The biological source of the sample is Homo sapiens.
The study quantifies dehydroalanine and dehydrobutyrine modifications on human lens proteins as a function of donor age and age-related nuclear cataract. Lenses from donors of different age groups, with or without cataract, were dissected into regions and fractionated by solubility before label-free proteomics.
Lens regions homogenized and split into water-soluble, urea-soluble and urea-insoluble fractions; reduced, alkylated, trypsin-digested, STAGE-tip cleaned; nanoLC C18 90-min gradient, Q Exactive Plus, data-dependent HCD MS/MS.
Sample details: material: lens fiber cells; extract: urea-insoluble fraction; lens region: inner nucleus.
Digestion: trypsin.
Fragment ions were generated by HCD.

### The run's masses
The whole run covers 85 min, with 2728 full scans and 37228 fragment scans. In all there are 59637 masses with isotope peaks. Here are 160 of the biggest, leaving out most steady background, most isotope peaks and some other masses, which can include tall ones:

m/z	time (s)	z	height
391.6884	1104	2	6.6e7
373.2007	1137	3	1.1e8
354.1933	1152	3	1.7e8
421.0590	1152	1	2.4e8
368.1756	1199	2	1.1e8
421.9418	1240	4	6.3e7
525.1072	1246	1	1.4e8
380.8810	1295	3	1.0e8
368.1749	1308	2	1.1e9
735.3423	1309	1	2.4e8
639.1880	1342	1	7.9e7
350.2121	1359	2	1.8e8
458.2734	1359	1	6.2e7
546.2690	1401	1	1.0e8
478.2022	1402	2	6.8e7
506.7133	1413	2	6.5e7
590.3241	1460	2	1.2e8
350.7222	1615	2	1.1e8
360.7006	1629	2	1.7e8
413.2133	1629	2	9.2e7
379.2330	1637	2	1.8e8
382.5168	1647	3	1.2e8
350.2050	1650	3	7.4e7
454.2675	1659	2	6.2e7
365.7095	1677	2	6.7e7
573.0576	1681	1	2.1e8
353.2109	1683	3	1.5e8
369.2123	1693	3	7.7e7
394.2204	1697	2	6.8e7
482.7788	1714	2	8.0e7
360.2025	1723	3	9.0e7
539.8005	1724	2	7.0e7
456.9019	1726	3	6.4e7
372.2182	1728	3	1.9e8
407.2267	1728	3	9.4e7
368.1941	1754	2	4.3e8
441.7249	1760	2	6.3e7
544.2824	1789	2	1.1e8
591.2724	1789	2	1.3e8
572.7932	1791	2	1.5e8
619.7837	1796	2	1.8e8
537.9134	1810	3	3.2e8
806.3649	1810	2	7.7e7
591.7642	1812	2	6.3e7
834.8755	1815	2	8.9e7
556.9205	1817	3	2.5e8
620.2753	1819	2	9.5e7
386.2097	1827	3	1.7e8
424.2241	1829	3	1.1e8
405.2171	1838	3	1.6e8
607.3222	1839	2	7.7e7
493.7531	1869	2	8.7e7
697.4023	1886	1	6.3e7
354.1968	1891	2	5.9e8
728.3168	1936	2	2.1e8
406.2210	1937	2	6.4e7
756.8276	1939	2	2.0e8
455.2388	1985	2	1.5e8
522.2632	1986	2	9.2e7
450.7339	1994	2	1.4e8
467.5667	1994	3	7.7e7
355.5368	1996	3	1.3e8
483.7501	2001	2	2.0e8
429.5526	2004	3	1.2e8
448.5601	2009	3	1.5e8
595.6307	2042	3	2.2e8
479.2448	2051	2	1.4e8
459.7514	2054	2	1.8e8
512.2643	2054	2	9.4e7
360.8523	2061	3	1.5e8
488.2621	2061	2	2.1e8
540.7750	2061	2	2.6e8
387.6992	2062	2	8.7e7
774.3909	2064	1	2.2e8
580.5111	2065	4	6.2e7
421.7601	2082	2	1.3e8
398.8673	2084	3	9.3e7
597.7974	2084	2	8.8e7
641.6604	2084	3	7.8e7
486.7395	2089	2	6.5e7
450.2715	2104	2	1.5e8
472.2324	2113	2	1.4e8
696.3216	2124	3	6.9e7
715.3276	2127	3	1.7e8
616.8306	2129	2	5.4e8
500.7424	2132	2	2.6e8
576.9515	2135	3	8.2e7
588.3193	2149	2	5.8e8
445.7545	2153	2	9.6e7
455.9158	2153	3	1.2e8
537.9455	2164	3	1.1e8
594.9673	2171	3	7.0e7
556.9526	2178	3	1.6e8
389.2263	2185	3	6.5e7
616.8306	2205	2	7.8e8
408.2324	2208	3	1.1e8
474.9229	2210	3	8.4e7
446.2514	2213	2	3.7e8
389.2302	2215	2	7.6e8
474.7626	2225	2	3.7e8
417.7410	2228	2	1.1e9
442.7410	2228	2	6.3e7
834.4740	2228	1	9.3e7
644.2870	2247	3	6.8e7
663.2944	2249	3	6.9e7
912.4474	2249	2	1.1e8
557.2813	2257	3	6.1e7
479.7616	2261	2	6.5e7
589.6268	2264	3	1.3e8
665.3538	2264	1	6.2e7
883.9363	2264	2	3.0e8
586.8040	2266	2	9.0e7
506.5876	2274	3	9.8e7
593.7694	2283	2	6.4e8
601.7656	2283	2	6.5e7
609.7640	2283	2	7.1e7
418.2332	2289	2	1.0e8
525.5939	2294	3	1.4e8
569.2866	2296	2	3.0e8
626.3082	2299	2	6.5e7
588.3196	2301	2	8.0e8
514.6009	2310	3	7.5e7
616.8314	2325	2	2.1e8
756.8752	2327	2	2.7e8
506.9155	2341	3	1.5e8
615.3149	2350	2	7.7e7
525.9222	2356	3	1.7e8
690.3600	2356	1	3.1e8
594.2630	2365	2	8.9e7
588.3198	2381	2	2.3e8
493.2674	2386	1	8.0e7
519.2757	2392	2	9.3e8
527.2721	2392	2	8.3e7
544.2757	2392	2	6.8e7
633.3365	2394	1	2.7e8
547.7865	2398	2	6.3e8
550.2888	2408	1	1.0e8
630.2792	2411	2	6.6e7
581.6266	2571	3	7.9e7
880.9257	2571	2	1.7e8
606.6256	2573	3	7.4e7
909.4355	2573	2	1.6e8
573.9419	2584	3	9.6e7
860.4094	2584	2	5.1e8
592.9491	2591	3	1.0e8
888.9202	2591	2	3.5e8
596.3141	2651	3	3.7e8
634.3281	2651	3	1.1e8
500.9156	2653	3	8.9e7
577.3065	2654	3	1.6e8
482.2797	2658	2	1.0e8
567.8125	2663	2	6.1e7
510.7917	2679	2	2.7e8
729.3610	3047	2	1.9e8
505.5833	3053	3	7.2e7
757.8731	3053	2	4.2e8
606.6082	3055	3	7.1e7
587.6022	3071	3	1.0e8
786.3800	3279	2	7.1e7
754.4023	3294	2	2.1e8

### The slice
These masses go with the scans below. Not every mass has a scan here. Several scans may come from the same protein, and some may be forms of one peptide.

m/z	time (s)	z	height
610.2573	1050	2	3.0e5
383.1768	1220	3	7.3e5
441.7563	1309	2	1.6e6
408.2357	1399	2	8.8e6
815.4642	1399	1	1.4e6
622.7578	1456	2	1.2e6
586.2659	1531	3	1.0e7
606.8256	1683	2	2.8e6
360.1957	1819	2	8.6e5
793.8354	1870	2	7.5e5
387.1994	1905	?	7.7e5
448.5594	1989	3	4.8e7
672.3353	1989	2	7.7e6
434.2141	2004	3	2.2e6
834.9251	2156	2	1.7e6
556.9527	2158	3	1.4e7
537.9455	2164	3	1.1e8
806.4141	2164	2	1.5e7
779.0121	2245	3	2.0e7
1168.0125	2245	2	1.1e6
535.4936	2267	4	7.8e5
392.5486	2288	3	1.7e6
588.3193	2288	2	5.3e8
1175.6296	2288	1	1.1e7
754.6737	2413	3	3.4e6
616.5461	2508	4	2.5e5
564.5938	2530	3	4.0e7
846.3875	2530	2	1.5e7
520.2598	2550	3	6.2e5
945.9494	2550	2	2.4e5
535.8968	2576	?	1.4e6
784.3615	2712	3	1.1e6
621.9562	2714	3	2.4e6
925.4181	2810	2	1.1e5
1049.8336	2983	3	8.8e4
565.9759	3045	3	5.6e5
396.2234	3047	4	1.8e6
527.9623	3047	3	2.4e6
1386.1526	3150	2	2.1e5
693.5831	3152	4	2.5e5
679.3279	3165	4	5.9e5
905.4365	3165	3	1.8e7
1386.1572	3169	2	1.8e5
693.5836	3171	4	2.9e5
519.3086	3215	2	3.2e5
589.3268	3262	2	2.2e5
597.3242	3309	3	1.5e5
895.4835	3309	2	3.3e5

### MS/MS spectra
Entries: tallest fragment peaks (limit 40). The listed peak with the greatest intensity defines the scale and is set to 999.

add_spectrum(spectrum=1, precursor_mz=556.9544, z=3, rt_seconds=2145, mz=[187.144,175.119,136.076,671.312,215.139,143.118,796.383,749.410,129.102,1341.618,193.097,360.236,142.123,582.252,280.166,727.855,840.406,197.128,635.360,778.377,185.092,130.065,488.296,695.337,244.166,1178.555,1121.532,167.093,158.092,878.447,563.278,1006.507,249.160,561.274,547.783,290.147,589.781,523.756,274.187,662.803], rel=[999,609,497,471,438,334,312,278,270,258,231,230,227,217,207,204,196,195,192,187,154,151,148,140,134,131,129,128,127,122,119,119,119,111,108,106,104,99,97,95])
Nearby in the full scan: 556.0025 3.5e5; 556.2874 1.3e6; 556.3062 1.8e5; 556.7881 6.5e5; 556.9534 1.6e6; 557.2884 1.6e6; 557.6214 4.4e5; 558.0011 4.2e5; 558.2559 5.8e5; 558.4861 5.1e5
Peaks accounted for: 187.144 a(2), 175.119 y(1), 136.076 imm. Y, 671.312 y(10)^2+, 215.139 b(2), 749.410 y(6), 1341.618 y(10), 360.236 y(3), 727.855 y(11)^2+, 197.128 b(2)-H2O, 635.360 y(5), 778.377 y(12)^2+, 488.296 y(4), 1178.555 y(9), 158.092 y(1)-NH3, 878.447 y(7), 1006.507 y(8), 589.781 y(9)^2+, 662.803 y(10)-NH3^2+
Sequence: ITIYD(+57.02)QENFQGKR, 0.75
Protein: Beta-crystallin A3 (CRYBA1, P05813), if the peptide is right

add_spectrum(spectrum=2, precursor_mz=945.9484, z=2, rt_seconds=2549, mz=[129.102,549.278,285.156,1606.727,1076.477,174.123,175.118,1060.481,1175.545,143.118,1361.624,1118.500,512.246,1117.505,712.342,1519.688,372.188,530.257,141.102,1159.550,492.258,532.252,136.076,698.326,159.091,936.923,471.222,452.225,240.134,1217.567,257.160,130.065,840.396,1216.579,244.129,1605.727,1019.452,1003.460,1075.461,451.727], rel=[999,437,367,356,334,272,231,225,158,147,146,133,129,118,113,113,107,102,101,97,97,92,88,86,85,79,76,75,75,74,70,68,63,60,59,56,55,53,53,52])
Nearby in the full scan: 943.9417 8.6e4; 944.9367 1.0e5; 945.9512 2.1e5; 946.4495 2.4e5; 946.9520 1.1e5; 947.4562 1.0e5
Peaks accounted for: no ion series assigned
Sequence: not identified

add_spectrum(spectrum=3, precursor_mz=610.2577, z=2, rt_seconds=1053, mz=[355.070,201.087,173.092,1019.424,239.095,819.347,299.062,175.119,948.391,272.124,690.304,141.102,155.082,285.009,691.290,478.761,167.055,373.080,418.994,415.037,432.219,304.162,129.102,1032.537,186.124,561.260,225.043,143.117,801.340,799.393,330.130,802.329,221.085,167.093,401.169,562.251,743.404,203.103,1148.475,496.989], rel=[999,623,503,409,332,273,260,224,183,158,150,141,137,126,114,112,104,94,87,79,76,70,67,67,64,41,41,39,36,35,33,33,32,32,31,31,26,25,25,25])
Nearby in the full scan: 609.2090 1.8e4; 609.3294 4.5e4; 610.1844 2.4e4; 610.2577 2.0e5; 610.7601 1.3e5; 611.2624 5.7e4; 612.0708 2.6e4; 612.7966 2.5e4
Peaks accounted for: 201.087 b(2), 173.092 a(2), 1019.424 y(8), 819.347 y(6), 175.119 y(1), 948.391 y(7), 272.124 b(3), 690.304 y(5), 432.219 y(3), 304.162 y(2), 561.260 y(4), 801.340 y(6)-H2O, 330.130 int(Q(+0.98)AE), 802.329 y(6)-NH3, 401.169 b(4), 1148.475 y(9)
Sequence: AQ(+0.98)AEQ(+0.98)EEQER, 0.98
Protein: MAP7 domain-containing protein 1 (MAP7D1, Q3KQU3)

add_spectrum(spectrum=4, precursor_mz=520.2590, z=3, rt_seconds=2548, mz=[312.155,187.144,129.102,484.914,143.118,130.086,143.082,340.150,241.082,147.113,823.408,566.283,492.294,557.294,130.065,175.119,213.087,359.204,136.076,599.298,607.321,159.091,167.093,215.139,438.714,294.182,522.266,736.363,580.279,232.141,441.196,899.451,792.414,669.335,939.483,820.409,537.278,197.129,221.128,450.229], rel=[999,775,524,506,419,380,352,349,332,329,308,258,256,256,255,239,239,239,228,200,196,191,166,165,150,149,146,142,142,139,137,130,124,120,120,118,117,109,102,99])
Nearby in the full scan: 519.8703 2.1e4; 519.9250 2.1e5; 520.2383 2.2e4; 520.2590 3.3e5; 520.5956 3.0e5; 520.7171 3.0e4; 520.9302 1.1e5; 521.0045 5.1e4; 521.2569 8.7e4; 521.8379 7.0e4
Peaks accounted for: 492.294 y(4), 175.119 y(1), 599.298 y(9)^2+, 232.141 y(2)
Sequence: M(+15.99)TIFEK(+58.01)ENFIGR, 0.35
Protein: Beta-crystallin A3 (CRYBA1, P05813), if the peptide is right

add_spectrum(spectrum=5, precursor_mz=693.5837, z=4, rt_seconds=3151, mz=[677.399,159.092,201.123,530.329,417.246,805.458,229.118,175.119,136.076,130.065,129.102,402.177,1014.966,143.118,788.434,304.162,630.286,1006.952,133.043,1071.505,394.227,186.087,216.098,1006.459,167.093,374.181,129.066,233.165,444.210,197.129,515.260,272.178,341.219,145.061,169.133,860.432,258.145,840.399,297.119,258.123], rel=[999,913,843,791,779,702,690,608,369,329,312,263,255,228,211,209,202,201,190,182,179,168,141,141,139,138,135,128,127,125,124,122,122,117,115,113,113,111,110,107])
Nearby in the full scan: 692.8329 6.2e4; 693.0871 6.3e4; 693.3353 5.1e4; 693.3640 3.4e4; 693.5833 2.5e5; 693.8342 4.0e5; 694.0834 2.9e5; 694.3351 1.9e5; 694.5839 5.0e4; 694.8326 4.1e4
Peaks accounted for: 677.399 y(5), 159.092 imm. W, 201.123 a(2), 530.329 y(4), 417.246 y(3), 805.458 y(6), 229.118 b(2), 175.119 y(1), 136.076 imm. Y, 402.177 int(SGAW), 1014.966 y(16)^2+, 788.434 y(6)-NH3, 304.162 y(2), 630.286 b(6), 1006.952 y(16)-NH3^2+ iso1, 133.043 imm. C(cam), 1071.505 y(17)^2+, 394.227 y(6)-H2O^2+, 186.087 int(GQ), 216.098 int(SGA), 1006.459 y(16)-NH3^2+, 129.066 int(GA), 444.210 b(5), 145.061 int(SG), 840.399 y(13)^2+, 258.123 int(AW)
Sequence: VESGAWIGYEH(+57.02)TSFC(+57.02)GQQFILER, 0.65
Protein: Beta-crystallin A3 (CRYBA1, P05813), if the peptide is right

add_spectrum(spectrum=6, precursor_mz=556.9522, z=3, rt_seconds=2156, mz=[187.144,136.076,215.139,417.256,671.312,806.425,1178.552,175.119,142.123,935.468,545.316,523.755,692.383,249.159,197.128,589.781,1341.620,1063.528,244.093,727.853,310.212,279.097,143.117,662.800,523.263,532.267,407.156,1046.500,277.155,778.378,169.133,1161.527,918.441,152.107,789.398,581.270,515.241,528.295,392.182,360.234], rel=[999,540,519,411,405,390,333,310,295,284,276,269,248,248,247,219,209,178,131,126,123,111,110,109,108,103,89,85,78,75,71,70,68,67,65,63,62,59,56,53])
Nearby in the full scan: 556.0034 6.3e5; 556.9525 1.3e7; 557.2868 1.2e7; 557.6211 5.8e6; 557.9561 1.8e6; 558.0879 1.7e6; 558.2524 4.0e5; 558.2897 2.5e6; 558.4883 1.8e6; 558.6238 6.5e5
Peaks accounted for: 187.144 a(2), 136.076 imm. Y, 215.139 b(2), 417.256 y(3), 671.312 y(10)^2+, 806.425 y(6), 1178.552 y(9), 175.119 y(1), 935.468 y(7), 545.316 y(4), 523.755 y(8)-NH3^2+, 692.383 y(5), 249.159 int(IY-CO), 197.128 b(2)-H2O, 589.781 y(9)^2+, 1341.620 y(10), 1063.528 y(8), 244.093 int(DQ), 727.853 y(11)^2+, 310.212 b(3)-H2O, 279.097 int(YD), 662.800 y(10)-NH3^2+, 523.263 y(8)-H2O^2+, 532.267 y(8)^2+, 407.156 int(YDQ), 1046.500 y(8)-NH3, 277.155 int(IY), 778.378 y(12)^2+, 1161.527 y(9)-NH3, 918.441 y(7)-NH3, 789.398 y(6)-NH3, 581.270 y(9)-NH3^2+, 392.182 int(IYD), 360.234 y(2)
Sequence: ITIYDQENFQGK(+57.02)R, 0.90
Protein: Beta-crystallin A3 (CRYBA1, P05813)

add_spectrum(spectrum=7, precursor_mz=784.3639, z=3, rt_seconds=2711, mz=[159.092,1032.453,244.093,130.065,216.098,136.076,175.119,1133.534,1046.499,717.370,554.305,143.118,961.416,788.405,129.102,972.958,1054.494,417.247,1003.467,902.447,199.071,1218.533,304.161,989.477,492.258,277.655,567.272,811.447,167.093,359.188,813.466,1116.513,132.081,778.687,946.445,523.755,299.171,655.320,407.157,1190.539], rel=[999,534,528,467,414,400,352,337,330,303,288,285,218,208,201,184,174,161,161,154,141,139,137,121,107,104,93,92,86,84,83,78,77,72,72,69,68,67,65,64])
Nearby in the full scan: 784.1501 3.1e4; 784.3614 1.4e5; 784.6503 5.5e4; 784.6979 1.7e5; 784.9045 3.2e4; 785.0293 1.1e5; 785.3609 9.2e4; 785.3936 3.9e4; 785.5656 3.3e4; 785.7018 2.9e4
Peaks accounted for: 159.092 imm. W, 1032.453 b(8), 244.093 b(2), 216.098 a(2), 136.076 imm. Y, 175.119 y(1), 1133.534 y(10), 1046.499 y(9), 717.370 y(5), 554.305 y(4), 961.416 b(7), 788.405 y(6), 972.958 y(16)^2+, 1054.494 y(17)^2+, 417.247 y(3), 902.447 y(7), 1218.533 b(9), 304.161 y(2), 989.477 y(8), 277.655 y(4)^2+, 567.272 y(10)^2+, 359.188 y(5)^2+, 1116.513 y(10)-NH3, 778.687 prec-NH3^3+, 523.755 y(9)^2+, 407.157 b(3), 1190.539 a(9)
Sequence: (+57.02)-GEYPRWDAWSGSNAYHIER, 0.70
Protein: Beta-crystallin A3 (CRYBA1, P05813), if the peptide is right

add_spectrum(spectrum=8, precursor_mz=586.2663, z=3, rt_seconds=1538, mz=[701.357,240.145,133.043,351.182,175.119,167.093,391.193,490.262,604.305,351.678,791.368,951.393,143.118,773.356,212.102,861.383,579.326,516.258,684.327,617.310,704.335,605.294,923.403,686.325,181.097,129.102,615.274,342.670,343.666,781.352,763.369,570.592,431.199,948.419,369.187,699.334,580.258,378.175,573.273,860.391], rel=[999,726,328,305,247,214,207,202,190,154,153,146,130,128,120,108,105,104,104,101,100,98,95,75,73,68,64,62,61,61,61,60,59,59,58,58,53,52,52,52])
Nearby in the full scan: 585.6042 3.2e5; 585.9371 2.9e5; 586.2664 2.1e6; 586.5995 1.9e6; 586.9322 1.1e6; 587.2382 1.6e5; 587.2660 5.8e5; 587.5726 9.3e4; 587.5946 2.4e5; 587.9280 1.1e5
Peaks accounted for: 701.357 y(6), 133.043 imm. C(cam), 351.182 y(6)^2+, 175.119 y(1), 391.193 y(3), 490.262 y(4), 604.305 y(5), 212.102 int(PN), 861.383 y(7), 684.327 y(6)-NH3, 342.670 y(6)-NH3^2+, 431.199 y(7)^2+, 948.419 y(8), 580.258 prec-H2O^3+
Sequence: (+57.02)-RMEFTSSC(+57.02)PNVSER, 0.55; RME(+57.02)FTSSC(+57.02)PNVSER, 0.10; RM(+57.02)EFTSSC(+57.02)PNVSER, 0.10
Protein: Beta-crystallin A3 (CRYBA1, P05813), if the peptide is right

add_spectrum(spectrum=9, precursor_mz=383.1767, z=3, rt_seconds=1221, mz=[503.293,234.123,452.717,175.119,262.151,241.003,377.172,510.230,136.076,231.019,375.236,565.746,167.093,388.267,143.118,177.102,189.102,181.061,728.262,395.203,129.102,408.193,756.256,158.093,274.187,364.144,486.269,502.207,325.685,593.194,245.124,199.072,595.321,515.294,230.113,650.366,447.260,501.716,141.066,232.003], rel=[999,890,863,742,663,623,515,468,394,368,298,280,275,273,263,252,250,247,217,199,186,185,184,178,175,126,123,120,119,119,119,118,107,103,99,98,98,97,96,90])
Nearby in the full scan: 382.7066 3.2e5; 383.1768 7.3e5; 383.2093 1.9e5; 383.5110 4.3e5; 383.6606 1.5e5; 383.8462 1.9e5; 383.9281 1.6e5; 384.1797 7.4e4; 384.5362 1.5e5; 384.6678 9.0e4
Peaks accounted for: 452.717 y(7)^2+, 175.119 y(1), 262.151 y(2), 377.172 prec-H2O^3+, 510.230 y(8)^2+, 136.076 imm. Y, 375.236 y(3), 395.203 y(6)^2+, 756.256 b(6)-NH3, 158.093 y(1)-NH3, 593.194 b(5)-NH3, 245.124 y(2)-NH3, 595.321 y(5), 501.716 y(8)-NH3^2+
Sequence: QDDH(+57.02)GYISR, 0.75
Protein: Alpha-crystallin A chain (CRYAA, P02489), if the peptide is right

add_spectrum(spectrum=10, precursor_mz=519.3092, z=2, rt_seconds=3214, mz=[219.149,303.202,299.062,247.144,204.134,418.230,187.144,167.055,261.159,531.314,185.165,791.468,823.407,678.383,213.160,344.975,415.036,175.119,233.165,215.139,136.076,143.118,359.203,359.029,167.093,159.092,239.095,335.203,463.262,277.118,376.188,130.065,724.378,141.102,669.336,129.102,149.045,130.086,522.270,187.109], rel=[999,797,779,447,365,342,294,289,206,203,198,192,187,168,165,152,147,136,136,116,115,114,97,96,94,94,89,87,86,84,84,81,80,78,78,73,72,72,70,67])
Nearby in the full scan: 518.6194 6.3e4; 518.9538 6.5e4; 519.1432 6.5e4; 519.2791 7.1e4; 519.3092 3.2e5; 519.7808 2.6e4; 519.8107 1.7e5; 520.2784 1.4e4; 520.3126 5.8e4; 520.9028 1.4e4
Peaks accounted for: no ion series assigned
Sequence: unassigned

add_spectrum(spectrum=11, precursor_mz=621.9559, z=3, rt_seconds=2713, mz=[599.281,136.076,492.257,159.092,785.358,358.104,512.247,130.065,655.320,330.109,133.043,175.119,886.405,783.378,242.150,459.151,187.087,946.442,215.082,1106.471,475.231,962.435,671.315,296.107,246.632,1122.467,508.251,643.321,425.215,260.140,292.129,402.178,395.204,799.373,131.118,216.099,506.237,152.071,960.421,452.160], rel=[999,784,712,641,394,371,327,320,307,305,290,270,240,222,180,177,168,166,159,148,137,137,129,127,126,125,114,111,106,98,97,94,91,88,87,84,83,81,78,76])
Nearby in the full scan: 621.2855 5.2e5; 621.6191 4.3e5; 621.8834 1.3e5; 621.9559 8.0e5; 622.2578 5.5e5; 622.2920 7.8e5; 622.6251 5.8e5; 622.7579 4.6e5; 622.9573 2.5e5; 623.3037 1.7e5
Peaks accounted for: no ion series assigned
Sequence: no confident match

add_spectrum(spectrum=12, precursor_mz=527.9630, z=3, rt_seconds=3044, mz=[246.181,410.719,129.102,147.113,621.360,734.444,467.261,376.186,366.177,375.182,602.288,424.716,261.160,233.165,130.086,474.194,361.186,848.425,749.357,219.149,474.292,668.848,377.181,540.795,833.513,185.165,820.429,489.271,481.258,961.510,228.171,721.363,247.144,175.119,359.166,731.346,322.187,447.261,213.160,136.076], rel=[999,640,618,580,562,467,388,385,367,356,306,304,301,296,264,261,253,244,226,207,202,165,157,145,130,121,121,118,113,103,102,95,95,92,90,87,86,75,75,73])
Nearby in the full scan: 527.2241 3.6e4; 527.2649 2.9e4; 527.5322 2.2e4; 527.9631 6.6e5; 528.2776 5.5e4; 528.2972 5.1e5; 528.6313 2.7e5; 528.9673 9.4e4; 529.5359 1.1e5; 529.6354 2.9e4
Peaks accounted for: 246.181 y(2), 129.102 y(1)-H2O, 147.113 y(1), 621.360 y(5), 734.444 y(6), 376.186 int(FLD), 366.177 b(6)-H2O^2+, 375.182 b(6)^2+, 602.288 b(5), 424.716 b(7)^2+, 261.160 int(IF), 233.165 int(IF-CO), 130.086 y(1)-NH3, 474.194 b(4), 848.425 b(7), 749.357 b(6), 219.149 int(FV-CO), 474.292 y(4), 668.848 b(11)^2+, 833.513 y(7), 185.165 int(VI-CO), 820.429 a(7), 489.271 int(IFLD), 481.258 b(8)^2+, 961.510 b(8), 228.171 y(2)-H2O, 721.363 a(6), 247.144 int(FV), 359.166 b(3), 731.346 b(6)-H2O, 213.160 int(VI)
Sequence: SDRDKFVIFLDVK, 0.99
Protein: Alpha-crystallin A chain (CRYAA, P02489)

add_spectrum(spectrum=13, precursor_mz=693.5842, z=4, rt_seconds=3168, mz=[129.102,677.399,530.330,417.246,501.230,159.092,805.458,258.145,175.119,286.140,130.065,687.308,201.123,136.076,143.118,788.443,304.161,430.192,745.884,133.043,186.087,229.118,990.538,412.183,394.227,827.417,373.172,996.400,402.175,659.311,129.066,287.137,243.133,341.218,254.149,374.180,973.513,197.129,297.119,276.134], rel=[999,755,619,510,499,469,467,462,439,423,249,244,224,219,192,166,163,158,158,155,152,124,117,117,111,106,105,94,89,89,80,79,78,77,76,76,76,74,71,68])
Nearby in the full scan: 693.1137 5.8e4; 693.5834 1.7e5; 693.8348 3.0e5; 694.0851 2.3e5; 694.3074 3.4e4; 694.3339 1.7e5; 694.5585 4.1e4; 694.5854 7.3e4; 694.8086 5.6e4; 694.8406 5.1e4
Peaks accounted for: 129.102 a(1), 677.399 y(5), 530.330 y(4), 417.246 y(3), 501.230 b(5), 159.092 imm. W, 805.458 y(6), 258.145 a(2), 175.119 y(1), 286.140 b(2), 687.308 b(6), 136.076 imm. Y, 304.161 y(2), 430.192 b(4), 133.043 imm. C(cam), 186.087 int(GQ), 990.538 y(8), 412.183 b(4)-H2O, 394.227 y(6)-H2O^2+, 373.172 b(3), 402.175 int(SGAW), 659.311 a(6), 129.066 int(GA), 287.137 y(2)-NH3, 243.133 int(LE), 973.513 y(8)-NH3, 276.134 int(QF)
Sequence: (+57.02)-VESGAWIGYEHTSFC(+57.02)GQQFILER, 0.75
Protein: Beta-crystallin A3 (CRYBA1, P05813), if the peptide is right

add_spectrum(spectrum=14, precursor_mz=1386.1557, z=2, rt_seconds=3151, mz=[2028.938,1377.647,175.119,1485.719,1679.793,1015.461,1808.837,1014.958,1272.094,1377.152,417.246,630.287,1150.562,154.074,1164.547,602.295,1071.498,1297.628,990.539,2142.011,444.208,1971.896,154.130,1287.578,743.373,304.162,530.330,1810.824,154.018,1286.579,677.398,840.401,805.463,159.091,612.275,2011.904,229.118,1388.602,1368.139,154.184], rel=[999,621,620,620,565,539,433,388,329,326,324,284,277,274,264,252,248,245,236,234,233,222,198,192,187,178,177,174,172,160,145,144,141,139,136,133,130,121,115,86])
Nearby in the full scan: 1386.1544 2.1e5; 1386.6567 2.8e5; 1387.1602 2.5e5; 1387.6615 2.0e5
Peaks accounted for: 2028.938 y(16), 1377.647 prec-NH3^2+, 175.119 y(1), 1485.719 y(12), 1679.793 y(13), 1015.461 y(16)^2+ iso1, 1808.837 y(14), 1014.958 y(16)^2+, 1272.094 y(21)^2+, 1377.152 prec-H2O^2+, 417.246 y(3), 630.287 b(6), 1150.562 y(9), 1164.547 y(18)^2+, 602.295 a(6), 1071.498 y(17)^2+, 1297.628 y(10), 990.539 y(8), 2142.011 y(17), 444.208 b(5), 1971.896 y(15), 1287.578 b(11) iso1, 743.373 b(7), 304.162 y(2), 530.330 y(4), 1286.579 b(11), 677.398 y(5), 840.401 y(13)^2+, 805.463 y(6), 159.091 imm. W, 612.275 b(6)-H2O, 2011.904 y(16)-NH3, 229.118 b(2)
Sequence: VESGAWIGYEH(+57.02)TSFC(+57.02)GQQFILER, 0.75
Protein: Beta-crystallin A3 (CRYBA1, P05813), if the peptide is right

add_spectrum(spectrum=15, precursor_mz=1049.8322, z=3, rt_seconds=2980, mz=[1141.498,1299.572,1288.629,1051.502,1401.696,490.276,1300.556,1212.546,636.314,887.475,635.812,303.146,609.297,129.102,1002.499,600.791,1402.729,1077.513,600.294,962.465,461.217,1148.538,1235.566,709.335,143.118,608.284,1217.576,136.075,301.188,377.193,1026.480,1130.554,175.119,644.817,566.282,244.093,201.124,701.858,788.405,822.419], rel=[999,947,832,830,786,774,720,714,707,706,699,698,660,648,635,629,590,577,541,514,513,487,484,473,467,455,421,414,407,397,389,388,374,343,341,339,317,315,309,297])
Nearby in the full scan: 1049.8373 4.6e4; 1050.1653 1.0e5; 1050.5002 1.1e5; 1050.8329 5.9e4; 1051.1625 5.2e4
Peaks accounted for: 1141.498 y(10), 1299.572 y(12), 1288.629 b(11), 1401.696 b(12), 490.276 b(3), 1212.546 y(11), 636.314 b(11)-NH3^2+, 887.475 b(7), 635.812 b(11)-H2O^2+, 609.297 b(10)^2+, 129.102 y(1)-H2O, 1002.499 b(8), 600.791 b(10)-NH3^2+, 600.294 b(10)-H2O^2+, 461.217 y(4), 1148.538 y(11)-CH4SO, 1235.566 y(12)-CH4SO, 709.335 y(6), 608.284 y(5), 1217.576 b(10), 136.075 imm. Y, 301.188 y(3), 377.193 b(2), 1026.480 y(9), 1130.554 b(9), 644.817 b(11)^2+, 244.093 int(DQ), 201.124 int(LS), 788.405 b(6), 822.419 y(7)
Sequence: (+57.02)-YRLPSNVDQSALSC(+57.02)SLSADGM(+15.99)LTFC(+57.02)GPK, 0.65
Protein: Alpha-crystallin A chain (CRYAA, P02489), if the peptide is right

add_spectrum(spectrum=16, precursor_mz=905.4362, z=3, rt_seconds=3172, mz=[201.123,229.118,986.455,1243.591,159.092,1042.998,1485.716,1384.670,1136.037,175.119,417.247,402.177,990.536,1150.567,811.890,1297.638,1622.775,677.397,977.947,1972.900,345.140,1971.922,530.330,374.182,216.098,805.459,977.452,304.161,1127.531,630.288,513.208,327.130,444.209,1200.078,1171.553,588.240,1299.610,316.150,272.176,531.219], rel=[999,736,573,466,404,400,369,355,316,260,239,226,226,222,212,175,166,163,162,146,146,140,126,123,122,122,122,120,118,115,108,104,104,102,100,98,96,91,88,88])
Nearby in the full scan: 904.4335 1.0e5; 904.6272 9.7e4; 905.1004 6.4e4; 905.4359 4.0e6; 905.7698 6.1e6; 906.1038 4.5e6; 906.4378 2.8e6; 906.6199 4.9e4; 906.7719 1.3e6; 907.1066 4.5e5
Peaks accounted for: 201.123 a(2), 229.118 b(2), 986.455 y(16)^2+, 1243.591 y(21)^2+, 159.092 imm. W, 1042.998 y(17)^2+, 1485.716 y(12), 1384.670 y(11), 1136.037 y(18)^2+, 175.119 y(1), 417.247 y(3), 402.177 int(SGAW), 990.536 y(8), 1150.567 y(9), 811.890 y(13)^2+, 1297.638 y(10), 1622.775 y(13), 677.397 y(5), 977.947 y(16)-NH3^2+, 345.140 int(ESGA), 530.330 y(4), 216.098 int(SGA), 805.459 y(6), 977.452 y(16)-H2O^2+, 304.161 y(2), 1127.531 y(18)-NH3^2+, 630.288 b(6), 444.209 b(5), 1171.553 y(19)^2+, 316.150 b(3), 531.219 int(YEHT)
Sequence: VESGAWIGYEHTSFC(+57.02)GQQFILER, 0.99
Protein: Beta-crystallin A3 (CRYBA1, P05813)

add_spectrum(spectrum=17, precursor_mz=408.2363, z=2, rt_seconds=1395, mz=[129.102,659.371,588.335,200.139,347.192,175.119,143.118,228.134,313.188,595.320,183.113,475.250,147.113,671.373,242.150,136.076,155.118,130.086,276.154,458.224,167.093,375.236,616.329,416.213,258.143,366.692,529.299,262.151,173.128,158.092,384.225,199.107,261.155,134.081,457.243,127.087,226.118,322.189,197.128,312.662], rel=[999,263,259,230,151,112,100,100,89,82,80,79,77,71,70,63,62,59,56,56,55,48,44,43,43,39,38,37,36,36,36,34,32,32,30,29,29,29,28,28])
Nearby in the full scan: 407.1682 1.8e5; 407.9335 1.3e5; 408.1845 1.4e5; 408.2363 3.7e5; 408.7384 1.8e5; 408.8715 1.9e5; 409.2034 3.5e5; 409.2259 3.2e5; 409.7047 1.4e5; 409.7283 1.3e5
Peaks accounted for: 129.102 a(1), 659.371 y(6), 588.335 y(5), 200.139 a(2), 347.192 y(3), 228.134 b(2), 313.188 int(ALQ), 475.250 y(4), 147.113 y(1), 242.150 int(LQ), 130.086 y(1)-NH3, 276.154 y(2), 458.224 y(4)-NH3, 258.143 y(2)-H2O, 384.225 int(ALQA), 457.243 y(4)-H2O
Sequence: (+57.02)-VALQAEK, 0.90
Protein: Pterin-4-alpha-carbinolamine dehydratase (PCBD1, P61457) (or a close relative)

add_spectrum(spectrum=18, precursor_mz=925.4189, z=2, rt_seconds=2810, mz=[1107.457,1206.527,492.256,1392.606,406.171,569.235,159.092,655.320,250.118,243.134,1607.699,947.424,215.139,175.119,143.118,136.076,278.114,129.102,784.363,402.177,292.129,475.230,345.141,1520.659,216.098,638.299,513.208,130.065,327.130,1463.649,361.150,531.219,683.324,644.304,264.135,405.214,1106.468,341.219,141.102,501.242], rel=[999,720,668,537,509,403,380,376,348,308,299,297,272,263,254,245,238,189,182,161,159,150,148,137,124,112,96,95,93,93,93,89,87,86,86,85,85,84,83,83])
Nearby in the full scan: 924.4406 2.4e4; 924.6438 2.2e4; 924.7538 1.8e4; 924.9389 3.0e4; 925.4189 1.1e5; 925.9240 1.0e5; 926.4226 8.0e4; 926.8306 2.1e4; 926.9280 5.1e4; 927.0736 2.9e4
Peaks accounted for: 1107.457 y(8), 1206.527 y(9), 492.256 y(4), 1392.606 y(10), 159.092 imm. W, 655.320 y(5), 243.134 b(2), 1607.699 y(13), 947.424 y(7), 215.139 a(2), 175.119 y(1), 136.076 imm. Y, 784.363 y(6), 402.177 int(SGAW), 475.230 y(4)-NH3, 345.141 int(Q(+0.98)SGA), 1520.659 y(12), 216.098 int(SGA), 638.299 y(5)-NH3, 1463.649 y(11), 644.304 b(6)
Sequence: IQ(+0.98)SGAWVC(+57.02)YQ(+0.98)YPGYR, 0.98
Protein: Beta-crystallin A3 (CRYBA1, P05813)

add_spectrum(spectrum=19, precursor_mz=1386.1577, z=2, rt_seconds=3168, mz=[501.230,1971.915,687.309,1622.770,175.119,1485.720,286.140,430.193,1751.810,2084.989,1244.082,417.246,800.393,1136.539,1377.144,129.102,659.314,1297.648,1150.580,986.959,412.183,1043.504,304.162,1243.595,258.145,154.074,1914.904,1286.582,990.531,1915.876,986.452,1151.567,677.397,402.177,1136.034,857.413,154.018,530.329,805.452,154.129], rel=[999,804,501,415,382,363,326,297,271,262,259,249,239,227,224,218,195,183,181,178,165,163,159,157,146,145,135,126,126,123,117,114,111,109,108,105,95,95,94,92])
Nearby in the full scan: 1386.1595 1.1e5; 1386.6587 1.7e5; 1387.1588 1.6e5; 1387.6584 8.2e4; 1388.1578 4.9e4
Compared with scan 16, the neutral mass is about 57.01 Da heavier. Recurring here: scan 16's y(8), y(9), y(10), y(12), y(13), y(16)^2+, y(18)^2+ and y(21)^2+. Moved by the same mass: that scan's b(2) to 286.140, b(5) to 501.230, b(6) to 687.309.
Peaks accounted for: 501.230 b(5), 1971.915 y(16), 687.309 b(6), 1622.770 y(13), 175.119 y(1), 1485.720 y(12), 286.140 b(2), 430.193 b(4), 1751.810 y(14), 2084.989 y(17), 417.246 y(3), 800.393 b(7), 1136.539 y(18)^2+ iso1, 1377.144 prec-H2O^2+, 129.102 a(1), 659.314 a(6), 1297.648 y(10), 1150.580 y(9), 986.959 y(16)^2+ iso1, 412.183 b(4)-H2O, 304.162 y(2), 1243.595 y(21)^2+, 258.145 a(2), 1286.582 b(11), 990.531 y(8), 986.452 y(16)^2+, 677.397 y(5), 402.177 int(SGAW), 1136.034 y(18)^2+, 857.413 b(8), 530.329 y(4), 805.452 y(6)
Sequence: (+57.02)-VESGAWIGYEHTSFC(+57.02)GQQFILER, 0.75
Protein: Beta-crystallin A3 (CRYBA1, P05813), if the peptide is right

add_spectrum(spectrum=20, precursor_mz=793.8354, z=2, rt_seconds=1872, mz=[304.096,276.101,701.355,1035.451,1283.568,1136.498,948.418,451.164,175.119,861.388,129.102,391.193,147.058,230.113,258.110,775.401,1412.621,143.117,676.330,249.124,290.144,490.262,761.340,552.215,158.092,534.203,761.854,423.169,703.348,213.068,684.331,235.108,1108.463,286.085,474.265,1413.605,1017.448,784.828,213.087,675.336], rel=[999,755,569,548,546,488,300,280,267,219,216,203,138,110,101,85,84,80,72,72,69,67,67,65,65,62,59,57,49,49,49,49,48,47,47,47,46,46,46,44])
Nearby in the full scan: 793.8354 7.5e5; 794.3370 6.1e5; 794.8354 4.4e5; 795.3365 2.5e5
Peaks accounted for: 304.096 b(2), 276.101 a(2), 701.355 y(6), 1035.451 y(9), 1283.568 y(11), 1136.498 y(10), 948.418 y(8), 451.164 b(3), 175.119 y(1), 861.388 y(7), 391.193 y(3), 147.058 a(1), 1412.621 y(12), 249.124 int(FT), 490.262 y(4), 552.215 b(4), 158.092 y(1)-NH3, 534.203 b(4)-H2O, 423.169 a(3), 684.331 y(6)-NH3, 286.085 b(2)-H2O, 1017.448 y(9)-H2O, 784.828 prec-H2O^2+
Sequence: (+43.01)-MEFTSSC(+57.02)PNVSER, 0.85
Protein: Beta-crystallin A3 (CRYBA1, P05813)

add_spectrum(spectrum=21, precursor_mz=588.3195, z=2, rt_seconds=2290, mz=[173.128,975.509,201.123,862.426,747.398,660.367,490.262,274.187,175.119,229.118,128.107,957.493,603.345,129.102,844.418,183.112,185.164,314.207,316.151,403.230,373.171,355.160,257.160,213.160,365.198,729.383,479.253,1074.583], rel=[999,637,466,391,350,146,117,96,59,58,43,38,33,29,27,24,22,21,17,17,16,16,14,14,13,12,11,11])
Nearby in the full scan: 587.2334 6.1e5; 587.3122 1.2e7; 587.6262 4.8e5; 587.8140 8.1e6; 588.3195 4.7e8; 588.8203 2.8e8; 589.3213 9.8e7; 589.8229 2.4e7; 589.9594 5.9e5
Peaks accounted for: 173.128 a(2), 975.509 y(9), 201.123 b(2), 862.426 y(8), 747.398 y(7), 660.367 y(6), 490.262 y(4), 274.187 y(2), 175.119 y(1), 229.118 int(LD), 957.493 y(9)-H2O, 603.345 y(5), 844.418 y(8)-H2O, 183.112 b(2)-H2O, 185.164 int(VL-CO), 314.207 b(3), 316.151 int(LDS), 403.230 y(3), 373.171 int(LDSG), 257.160 y(2)-NH3, 213.160 int(VL), 365.198 y(7)-H2O^2+, 729.383 y(7)-H2O, 479.253 y(9)-H2O^2+, 1074.583 y(10)
Sequence: TVLDSGISEVR, 0.99
Protein: Alpha-crystallin A chain (CRYAA, P02489)

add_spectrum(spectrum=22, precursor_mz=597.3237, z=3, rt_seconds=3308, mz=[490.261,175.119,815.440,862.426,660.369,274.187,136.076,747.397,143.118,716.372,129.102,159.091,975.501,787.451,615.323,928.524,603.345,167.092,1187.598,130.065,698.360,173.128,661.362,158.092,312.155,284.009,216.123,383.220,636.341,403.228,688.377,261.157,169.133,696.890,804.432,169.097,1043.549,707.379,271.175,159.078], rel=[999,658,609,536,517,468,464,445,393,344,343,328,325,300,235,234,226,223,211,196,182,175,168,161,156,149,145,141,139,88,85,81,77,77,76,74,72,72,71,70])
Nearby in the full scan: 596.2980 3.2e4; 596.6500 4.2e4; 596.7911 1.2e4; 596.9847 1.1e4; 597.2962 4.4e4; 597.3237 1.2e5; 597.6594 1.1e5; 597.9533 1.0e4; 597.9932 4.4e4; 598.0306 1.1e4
Compared with scan 21, the neutral mass is about 614.32 Da heavier. Shared peaks include that scan's y(2), y(3), y(4), y(5), y(6), y(7), y(8) and y(9). Shifted by that mass: scan 21's b(2) to 815.440 (b(7) here), b(3) to 928.524 (b(8) here).
Peaks accounted for: 490.261 y(4), 175.119 y(1), 815.440 b(7), 862.426 y(8), 660.369 y(6), 274.187 y(2), 747.397 y(7), 716.372 b(6), 975.501 y(9), 615.323 b(5), 928.524 b(8), 603.345 y(5), 1187.598 b(11), 698.360 b(6)-H2O, 158.092 y(1)-NH3, 312.155 b(3), 403.228 y(3), 688.377 a(6), 261.157 int(LF), 1043.549 b(9)
Sequence: (-17.03)-QSLFRTVLDSGISEVR, 0.99
Protein: Alpha-crystallin A chain (CRYAA, P02489)

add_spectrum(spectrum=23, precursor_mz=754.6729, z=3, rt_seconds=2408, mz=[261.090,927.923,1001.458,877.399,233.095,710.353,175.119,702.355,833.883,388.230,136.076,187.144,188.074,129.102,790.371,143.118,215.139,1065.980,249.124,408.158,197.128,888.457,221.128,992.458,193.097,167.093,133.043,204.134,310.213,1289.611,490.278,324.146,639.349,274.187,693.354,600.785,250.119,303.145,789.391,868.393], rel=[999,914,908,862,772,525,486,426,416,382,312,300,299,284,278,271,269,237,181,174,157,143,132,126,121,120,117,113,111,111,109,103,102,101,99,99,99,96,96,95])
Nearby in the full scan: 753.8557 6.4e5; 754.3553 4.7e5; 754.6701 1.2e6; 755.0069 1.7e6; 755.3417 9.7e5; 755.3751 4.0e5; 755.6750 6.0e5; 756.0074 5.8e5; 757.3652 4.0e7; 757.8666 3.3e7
Peaks accounted for: 261.090 b(2), 927.923 y(16)^2+, 1001.458 y(17)^2+, 877.399 y(15)^2+, 233.095 a(2), 710.353 y(12)^2+, 175.119 y(1), 833.883 y(14)^2+, 388.230 y(3), 790.371 y(13)^2+, 1065.980 y(18)^2+, 249.124 int(FT), 408.158 b(3), 221.128 int(FT-CO), 992.458 y(17)-H2O^2+, 133.043 imm. C(cam), 274.187 y(2), 868.393 y(15)-H2O^2+
Sequence: MEFTSSC(+57.02)PNVSERSFDNVR, 0.99
Protein: Beta-crystallin A3 (CRYBA1, P05813)

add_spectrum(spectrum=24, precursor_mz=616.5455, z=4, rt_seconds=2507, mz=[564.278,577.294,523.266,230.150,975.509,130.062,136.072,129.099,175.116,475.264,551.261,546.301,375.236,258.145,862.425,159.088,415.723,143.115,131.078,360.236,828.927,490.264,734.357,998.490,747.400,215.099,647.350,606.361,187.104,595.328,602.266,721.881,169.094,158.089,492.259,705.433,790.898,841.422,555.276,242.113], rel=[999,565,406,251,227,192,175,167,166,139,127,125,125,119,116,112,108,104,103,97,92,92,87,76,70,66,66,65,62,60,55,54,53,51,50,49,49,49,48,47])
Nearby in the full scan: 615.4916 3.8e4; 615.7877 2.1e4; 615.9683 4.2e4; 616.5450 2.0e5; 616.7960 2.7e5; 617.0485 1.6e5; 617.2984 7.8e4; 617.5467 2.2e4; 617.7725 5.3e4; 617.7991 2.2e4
Peaks accounted for: 475.264 y(4), 546.301 y(5), 360.236 y(3), 734.357 y(13)^2+, 647.350 y(6), 790.898 y(14)^2+, 841.422 y(15)^2+, 242.113 b(2)-H2O
Sequence: (+57.02)-TTQFSC(+57.02)TLGEKFEETTADGRK, 0.40
Protein: Fatty acid-binding protein 5 (FABP5, Q01469), if the peptide is right

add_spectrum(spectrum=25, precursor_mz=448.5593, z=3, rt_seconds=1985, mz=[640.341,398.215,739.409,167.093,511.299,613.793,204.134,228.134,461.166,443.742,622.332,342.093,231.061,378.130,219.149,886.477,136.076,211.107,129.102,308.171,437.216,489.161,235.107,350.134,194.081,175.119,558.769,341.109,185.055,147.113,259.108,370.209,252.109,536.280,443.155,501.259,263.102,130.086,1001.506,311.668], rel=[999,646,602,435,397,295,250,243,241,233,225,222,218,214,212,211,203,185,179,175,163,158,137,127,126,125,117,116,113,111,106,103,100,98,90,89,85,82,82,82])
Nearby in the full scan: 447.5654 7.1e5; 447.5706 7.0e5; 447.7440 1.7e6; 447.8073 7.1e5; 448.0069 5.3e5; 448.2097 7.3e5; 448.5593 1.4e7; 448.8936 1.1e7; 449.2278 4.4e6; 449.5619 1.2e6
Peaks accounted for: 640.341 y(5), 398.215 y(3), 739.409 y(6), 511.299 y(4), 613.793 y(10)-H2O^2+, 204.134 y(2), 228.134 b(2), 443.742 y(7)^2+, 622.332 y(5)-H2O, 231.061 int(DD), 378.130 int(DDF), 886.477 y(7), 211.107 b(2)-NH3, 129.102 y(1)-H2O, 308.171 int(IH(+57.02)), 437.216 int(EIH(+57.02)), 235.107 int(DF-CO), 558.769 y(9)^2+, 147.113 y(1), 370.209 y(6)^2+, 252.109 int(H(+57.02)G), 536.280 int(VEIH(+57.02)), 501.259 y(8)^2+, 263.102 int(DF), 130.086 y(1)-NH3, 1001.506 y(8), 311.668 y(5)-H2O^2+
Sequence: VQDDFVEIH(+57.02)GK, 0.90
Protein: Alpha-crystallin A chain (CRYAA, P02489)

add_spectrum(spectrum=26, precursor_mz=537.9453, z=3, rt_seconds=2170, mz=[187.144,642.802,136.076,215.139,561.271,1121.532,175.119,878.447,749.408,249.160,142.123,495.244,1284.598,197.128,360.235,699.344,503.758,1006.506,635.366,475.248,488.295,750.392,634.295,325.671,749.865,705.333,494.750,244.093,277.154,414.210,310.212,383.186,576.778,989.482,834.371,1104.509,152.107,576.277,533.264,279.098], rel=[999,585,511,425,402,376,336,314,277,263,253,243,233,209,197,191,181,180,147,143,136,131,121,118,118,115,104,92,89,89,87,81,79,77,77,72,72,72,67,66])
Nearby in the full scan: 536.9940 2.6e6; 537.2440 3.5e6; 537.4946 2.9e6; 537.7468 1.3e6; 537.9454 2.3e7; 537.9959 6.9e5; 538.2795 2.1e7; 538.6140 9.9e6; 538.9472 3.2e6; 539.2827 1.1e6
Against scan 6, this peptide measures about 57.02 Da lighter. The peaks in common include scan 6's b(2) and y(1). Moved by the same mass: that scan's y(3) to 360.235, y(4) to 488.295, y(5) to 635.366, y(6) to 749.408, y(7) to 878.447.
Peaks accounted for: 187.144 a(2), 642.802 y(10)^2+, 136.076 imm. Y, 215.139 b(2), 561.271 y(9)^2+, 1121.532 y(9), 175.119 y(1), 878.447 y(7), 749.408 y(6), 249.160 int(IY-CO), 495.244 y(8)-NH3^2+, 1284.598 y(10), 197.128 b(2)-H2O, 360.235 y(3), 699.344 y(11)^2+, 503.758 y(8)^2+, 1006.506 y(8), 635.366 y(5), 488.295 y(4), 634.295 y(10)-NH3^2+, 749.865 y(12)^2+, 494.750 y(8)-H2O^2+, 244.093 int(DQ), 277.154 int(IY), 310.212 b(3)-H2O, 989.482 y(8)-NH3, 1104.509 y(9)-NH3, 279.098 int(YD)
Sequence: ITIYDQENFQGKR, 0.99
Protein: Beta-crystallin A3 (CRYBA1, P05813)

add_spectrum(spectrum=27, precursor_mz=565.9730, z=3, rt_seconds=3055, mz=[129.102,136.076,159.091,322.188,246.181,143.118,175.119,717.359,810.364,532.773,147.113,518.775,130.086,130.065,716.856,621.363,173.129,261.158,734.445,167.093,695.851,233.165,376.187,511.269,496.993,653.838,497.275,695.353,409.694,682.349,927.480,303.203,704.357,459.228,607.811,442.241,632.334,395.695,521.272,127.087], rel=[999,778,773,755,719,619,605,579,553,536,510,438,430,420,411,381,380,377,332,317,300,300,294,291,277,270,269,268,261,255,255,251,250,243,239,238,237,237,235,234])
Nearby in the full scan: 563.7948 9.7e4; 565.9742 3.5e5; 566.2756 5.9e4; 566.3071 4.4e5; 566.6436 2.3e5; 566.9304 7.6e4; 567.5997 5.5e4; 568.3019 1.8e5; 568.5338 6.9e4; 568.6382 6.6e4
Peaks accounted for: 129.102 y(1)-H2O, 246.181 y(2), 717.359 b(11)-NH3^2+, 147.113 y(1), 130.086 y(1)-NH3, 716.856 b(11)-H2O^2+, 621.363 y(5), 734.445 y(6), 376.187 int(FLD)
Sequence: SDRDK(+114.03)FVIFLDVK, 0.35
Protein: Alpha-crystallin A chain (CRYAA, P02489), if the peptide is right

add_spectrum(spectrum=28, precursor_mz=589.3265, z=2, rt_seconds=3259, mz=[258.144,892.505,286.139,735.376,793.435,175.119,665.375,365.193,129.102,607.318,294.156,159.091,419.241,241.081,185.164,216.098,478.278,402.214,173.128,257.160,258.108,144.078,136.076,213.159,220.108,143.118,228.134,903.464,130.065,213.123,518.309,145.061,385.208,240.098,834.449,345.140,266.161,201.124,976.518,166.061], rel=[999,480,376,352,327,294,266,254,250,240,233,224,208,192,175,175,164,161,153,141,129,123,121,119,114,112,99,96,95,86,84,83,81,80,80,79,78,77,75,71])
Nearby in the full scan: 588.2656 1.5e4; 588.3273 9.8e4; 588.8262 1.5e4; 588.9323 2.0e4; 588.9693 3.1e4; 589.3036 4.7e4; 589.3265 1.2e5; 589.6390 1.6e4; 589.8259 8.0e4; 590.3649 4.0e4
Peaks accounted for: 258.144 a(2), 892.505 y(7), 286.139 b(2), 793.435 y(6), 175.119 y(1), 665.375 y(5), 419.241 y(3), 185.164 int(IV-CO), 402.214 y(3)-NH3, 213.159 int(IV), 228.134 int(VQ), 518.309 y(4), 145.061 a(1), 385.208 b(3)
Sequence: (+57.02)-DIVQFVPFR, 0.50; D(+57.02)IVQFVPFR, 0.15
Protein: Copine-3 (CPNE3, O75131) (or a close relative), if the peptide is right

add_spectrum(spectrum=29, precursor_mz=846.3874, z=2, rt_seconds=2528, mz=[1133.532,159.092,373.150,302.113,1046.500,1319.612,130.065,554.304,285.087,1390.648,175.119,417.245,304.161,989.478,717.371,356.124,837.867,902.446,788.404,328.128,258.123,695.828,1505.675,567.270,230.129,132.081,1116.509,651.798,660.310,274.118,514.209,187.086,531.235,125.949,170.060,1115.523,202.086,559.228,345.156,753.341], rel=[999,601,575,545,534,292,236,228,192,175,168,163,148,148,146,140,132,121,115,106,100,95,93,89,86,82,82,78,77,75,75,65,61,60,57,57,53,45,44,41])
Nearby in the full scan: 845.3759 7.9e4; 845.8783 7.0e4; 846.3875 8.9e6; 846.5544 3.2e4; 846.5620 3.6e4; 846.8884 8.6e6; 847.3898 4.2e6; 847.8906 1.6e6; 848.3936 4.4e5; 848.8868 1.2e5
Peaks accounted for: 1133.532 y(10), 159.092 imm. W, 373.150 b(3), 302.113 b(2), 1046.500 y(9), 1319.612 y(11), 554.304 y(4), 1390.648 y(12), 175.119 y(1), 417.245 y(3), 304.161 y(2), 989.478 y(8), 717.371 y(5), 837.867 prec-NH3^2+, 902.446 y(7), 788.404 y(6), 258.123 int(AW), 695.828 y(12)^2+, 1505.675 y(13), 567.270 y(10)^2+, 230.129 int(AW-CO), 1116.509 y(10)-NH3, 651.798 y(11)-NH3^2+, 660.310 y(11)^2+, 274.118 a(2), 531.235 a(4), 1115.523 y(10)-H2O, 559.228 b(4), 345.156 a(3), 753.341 y(13)^2+
Sequence: WDAWSGSNAYHIER, 0.99
Protein: Beta-crystallin A3 (CRYBA1, P05813)

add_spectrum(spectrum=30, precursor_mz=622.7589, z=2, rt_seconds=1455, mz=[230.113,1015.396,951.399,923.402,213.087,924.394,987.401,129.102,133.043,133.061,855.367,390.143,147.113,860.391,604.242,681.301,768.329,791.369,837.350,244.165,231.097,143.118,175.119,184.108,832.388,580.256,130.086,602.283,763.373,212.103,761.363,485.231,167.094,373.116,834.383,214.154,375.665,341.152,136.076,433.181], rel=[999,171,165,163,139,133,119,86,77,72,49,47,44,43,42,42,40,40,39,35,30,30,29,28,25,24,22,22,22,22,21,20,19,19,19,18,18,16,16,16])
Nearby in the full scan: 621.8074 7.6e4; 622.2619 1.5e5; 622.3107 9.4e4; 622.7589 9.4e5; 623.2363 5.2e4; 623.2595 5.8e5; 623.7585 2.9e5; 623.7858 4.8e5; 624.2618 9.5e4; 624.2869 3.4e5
Peaks accounted for: 230.113 y(2), 1015.396 b(8), 951.399 b(8)-CH4SO, 213.087 y(2)-NH3, 987.401 a(8), 133.043 imm. C(cam), 133.061 y(1), 855.367 b(7), 390.143 y(3), 681.301 b(5), 768.329 b(6), 791.369 b(7)-CH4SO, 837.350 b(7)-H2O, 580.256 b(4), 212.103 y(2)-H2O, 373.116 y(3)-NH3, 375.665 b(6)-H2O^2+, 341.152 b(5)^2+, 433.181 b(3)
Sequence: RM(+15.99)EFTSSC(+57.02)PN, 0.99
Protein: Beta-crystallin A3 (CRYBA1, P05813)

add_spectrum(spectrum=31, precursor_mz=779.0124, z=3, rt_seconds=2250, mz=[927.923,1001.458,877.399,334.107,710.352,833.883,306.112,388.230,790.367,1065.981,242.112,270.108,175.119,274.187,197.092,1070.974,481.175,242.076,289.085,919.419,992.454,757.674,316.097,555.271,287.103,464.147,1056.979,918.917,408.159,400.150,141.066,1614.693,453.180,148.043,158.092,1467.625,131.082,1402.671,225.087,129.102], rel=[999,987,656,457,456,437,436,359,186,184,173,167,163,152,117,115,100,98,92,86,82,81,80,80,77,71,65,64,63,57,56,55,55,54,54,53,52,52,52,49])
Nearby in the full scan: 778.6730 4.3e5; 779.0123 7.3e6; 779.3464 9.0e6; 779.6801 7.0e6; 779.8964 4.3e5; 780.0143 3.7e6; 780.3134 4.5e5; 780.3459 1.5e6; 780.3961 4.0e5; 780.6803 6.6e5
Relative to scan 23, this peptide measures about 73.02 Da heavier. Recurring here: scan 23's y(3), y(12)^2+, y(13)^2+, y(14)^2+, y(15)^2+, y(16)^2+, y(17)^2+ and y(18)^2+. Shifted by that mass: that scan's b(2) to 334.107, b(3) to 481.175.
Peaks accounted for: 927.923 y(16)^2+, 1001.458 y(17)^2+, 877.399 y(15)^2+, 334.107 b(2), 710.352 y(12)^2+, 833.883 y(14)^2+, 306.112 a(2), 388.230 y(3), 790.367 y(13)^2+, 1065.981 y(18)^2+, 270.108 b(2)-CH4SO, 175.119 y(1), 274.187 y(2), 481.175 b(3), 919.419 y(16)-NH3^2+, 992.454 y(17)-H2O^2+, 757.674 prec-CH4SO^3+, 316.097 b(2)-H2O, 555.271 y(9)^2+, 1056.979 y(18)-H2O^2+, 918.917 y(16)-H2O^2+, 453.180 a(3), 158.092 y(1)-NH3, 1402.671 y(12)-NH3
Sequence: (+57.02)-M(+15.99)EFTSSC(+57.02)PNVSERSFDNVR, 0.90
Protein: Beta-crystallin A3 (CRYBA1, P05813)

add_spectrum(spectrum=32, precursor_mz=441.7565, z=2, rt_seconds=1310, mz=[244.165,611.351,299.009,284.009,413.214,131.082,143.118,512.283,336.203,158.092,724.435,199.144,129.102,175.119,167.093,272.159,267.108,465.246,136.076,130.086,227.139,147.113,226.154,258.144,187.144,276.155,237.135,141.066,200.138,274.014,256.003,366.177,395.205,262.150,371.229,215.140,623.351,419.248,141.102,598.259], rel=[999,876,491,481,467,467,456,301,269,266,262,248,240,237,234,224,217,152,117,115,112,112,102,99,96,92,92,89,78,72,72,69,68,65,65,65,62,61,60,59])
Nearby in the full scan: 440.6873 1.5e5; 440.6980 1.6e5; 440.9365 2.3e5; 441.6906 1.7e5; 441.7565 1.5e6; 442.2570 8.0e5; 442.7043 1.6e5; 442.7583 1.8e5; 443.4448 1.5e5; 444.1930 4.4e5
Peaks accounted for: 244.165 a(2), 611.351 y(5), 413.214 y(3), 131.082 a(1), 512.283 y(4), 336.203 int(VVH), 724.435 y(6), 199.144 int(VV), 129.102 y(1)-H2O, 272.159 b(2), 267.108 int(HE), 465.246 int(VVHE), 130.086 y(1)-NH3, 147.113 y(1), 258.144 y(2)-H2O, 276.155 y(2), 237.135 int(VH), 366.177 int(VHE), 395.205 y(3)-H2O, 371.229 b(3)
Sequence: (+57.02)-TLVVHEK, 0.80
Protein: Superoxide dismutase [Cu-Zn] (SOD1, P00441), if the peptide is right

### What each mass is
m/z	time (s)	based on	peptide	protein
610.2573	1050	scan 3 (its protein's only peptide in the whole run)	AQ(+0.98)AEQ(+0.98)EEQER	MAP7D1 (rests on one peptide)
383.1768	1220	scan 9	QDDH(+57.02)GYISR (uncertain)	CRYAA, if the peptide is right
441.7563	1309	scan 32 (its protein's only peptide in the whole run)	(+57.02)-TLVVHEK (uncertain)	SOD1, if the peptide is right (rests on one peptide)
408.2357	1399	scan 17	(+57.02)-VALQAEK	PCBD1 (or a close relative)
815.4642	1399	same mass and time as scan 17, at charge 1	(+57.02)-VALQAEK	PCBD1 (or a close relative)
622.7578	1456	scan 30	RM(+15.99)EFTSSC(+57.02)PN	CRYBA1
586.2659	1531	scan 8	(+57.02)-RMEFTSSC(+57.02)PNVSER (uncertain)	CRYBA1, if the peptide is right
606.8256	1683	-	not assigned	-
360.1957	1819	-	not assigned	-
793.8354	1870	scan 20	(+43.01)-MEFTSSC(+57.02)PNVSER	CRYBA1
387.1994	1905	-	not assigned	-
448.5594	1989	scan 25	VQDDFVEIH(+57.02)GK	CRYAA
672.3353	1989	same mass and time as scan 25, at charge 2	VQDDFVEIH(+57.02)GK	CRYAA
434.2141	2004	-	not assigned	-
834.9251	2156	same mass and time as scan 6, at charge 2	ITIYDQENFQGK(+57.02)R	CRYBA1
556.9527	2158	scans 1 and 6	ITIYDQENFQGK(+57.02)R	CRYBA1
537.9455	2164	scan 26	ITIYDQENFQGKR	CRYBA1
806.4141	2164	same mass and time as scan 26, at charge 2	ITIYDQENFQGKR	CRYBA1
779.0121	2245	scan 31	(+57.02)-M(+15.99)EFTSSC(+57.02)PNVSERSFDNVR	CRYBA1
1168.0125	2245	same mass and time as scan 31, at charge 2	(+57.02)-M(+15.99)EFTSSC(+57.02)PNVSERSFDNVR	CRYBA1
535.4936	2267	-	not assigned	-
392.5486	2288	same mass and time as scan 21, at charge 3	TVLDSGISEVR	CRYAA
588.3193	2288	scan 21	TVLDSGISEVR	CRYAA
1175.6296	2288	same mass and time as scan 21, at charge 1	TVLDSGISEVR	CRYAA
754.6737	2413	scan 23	MEFTSSC(+57.02)PNVSERSFDNVR	CRYBA1
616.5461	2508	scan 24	(+57.02)-TTQFSC(+57.02)TLGEKFEETTADGRK (only a guess)	FABP5, if the peptide is right
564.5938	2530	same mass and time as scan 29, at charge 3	WDAWSGSNAYHIER	CRYBA1
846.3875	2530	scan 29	WDAWSGSNAYHIER	CRYBA1
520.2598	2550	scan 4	M(+15.99)TIFEK(+58.01)ENFIGR (only a guess)	CRYBA1, if the peptide is right
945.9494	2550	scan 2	not assigned	-
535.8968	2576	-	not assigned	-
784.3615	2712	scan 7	(+57.02)-GEYPRWDAWSGSNAYHIER (uncertain)	CRYBA1, if the peptide is right
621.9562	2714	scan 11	not assigned	-
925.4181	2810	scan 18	IQ(+0.98)SGAWVC(+57.02)YQ(+0.98)YPGYR	CRYBA1
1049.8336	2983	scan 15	(+57.02)-YRLPSNVDQSALSC(+57.02)SLSADGM(+15.99)LTFC(+57.02)GPK (uncertain)	CRYAA, if the peptide is right
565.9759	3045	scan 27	SDRDK(+114.03)FVIFLDVK (only a guess)	CRYAA, if the peptide is right
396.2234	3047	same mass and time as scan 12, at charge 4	SDRDKFVIFLDVK	CRYAA
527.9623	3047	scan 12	SDRDKFVIFLDVK	CRYAA
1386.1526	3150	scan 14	VESGAWIGYEH(+57.02)TSFC(+57.02)GQQFILER (uncertain)	CRYBA1, if the peptide is right
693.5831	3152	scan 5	VESGAWIGYEH(+57.02)TSFC(+57.02)GQQFILER (uncertain)	CRYBA1, if the peptide is right
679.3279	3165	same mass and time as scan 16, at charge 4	VESGAWIGYEHTSFC(+57.02)GQQFILER	CRYBA1
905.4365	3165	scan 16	VESGAWIGYEHTSFC(+57.02)GQQFILER	CRYBA1
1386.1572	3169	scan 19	(+57.02)-VESGAWIGYEHTSFC(+57.02)GQQFILER (uncertain)	CRYBA1, if the peptide is right
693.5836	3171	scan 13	(+57.02)-VESGAWIGYEHTSFC(+57.02)GQQFILER (uncertain)	CRYBA1, if the peptide is right
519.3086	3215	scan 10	not assigned	-
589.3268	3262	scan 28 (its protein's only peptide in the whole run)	(+57.02)-DIVQFVPFR (uncertain)	CPNE3 (or a close relative), if the peptide is right (rests on one peptide)
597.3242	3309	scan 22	(-17.03)-QSLFRTVLDSGISEVR	CRYAA
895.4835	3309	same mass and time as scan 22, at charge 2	(-17.03)-QSLFRTVLDSGISEVR	CRYAA

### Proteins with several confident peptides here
- Scans 6, 16, 18, 20, 23, 26, 29, 30 and 31: 7 peptides of Beta-crystallin A3 (CRYBA1, P05813). These scans cover residues 33-64, 68-90, 96-109 and 163-177 of its 215 residues. Scans 1, 4, 5, 7, 8, 13, 14 and 19 may belong here too.
- Scans 12, 21, 22 and 25: 4 peptides of Alpha-crystallin A chain (CRYAA, P02489). These scans cover residues 50-78 and 89-99 of its 173 residues. Scans 9, 15 and 27 may belong here too.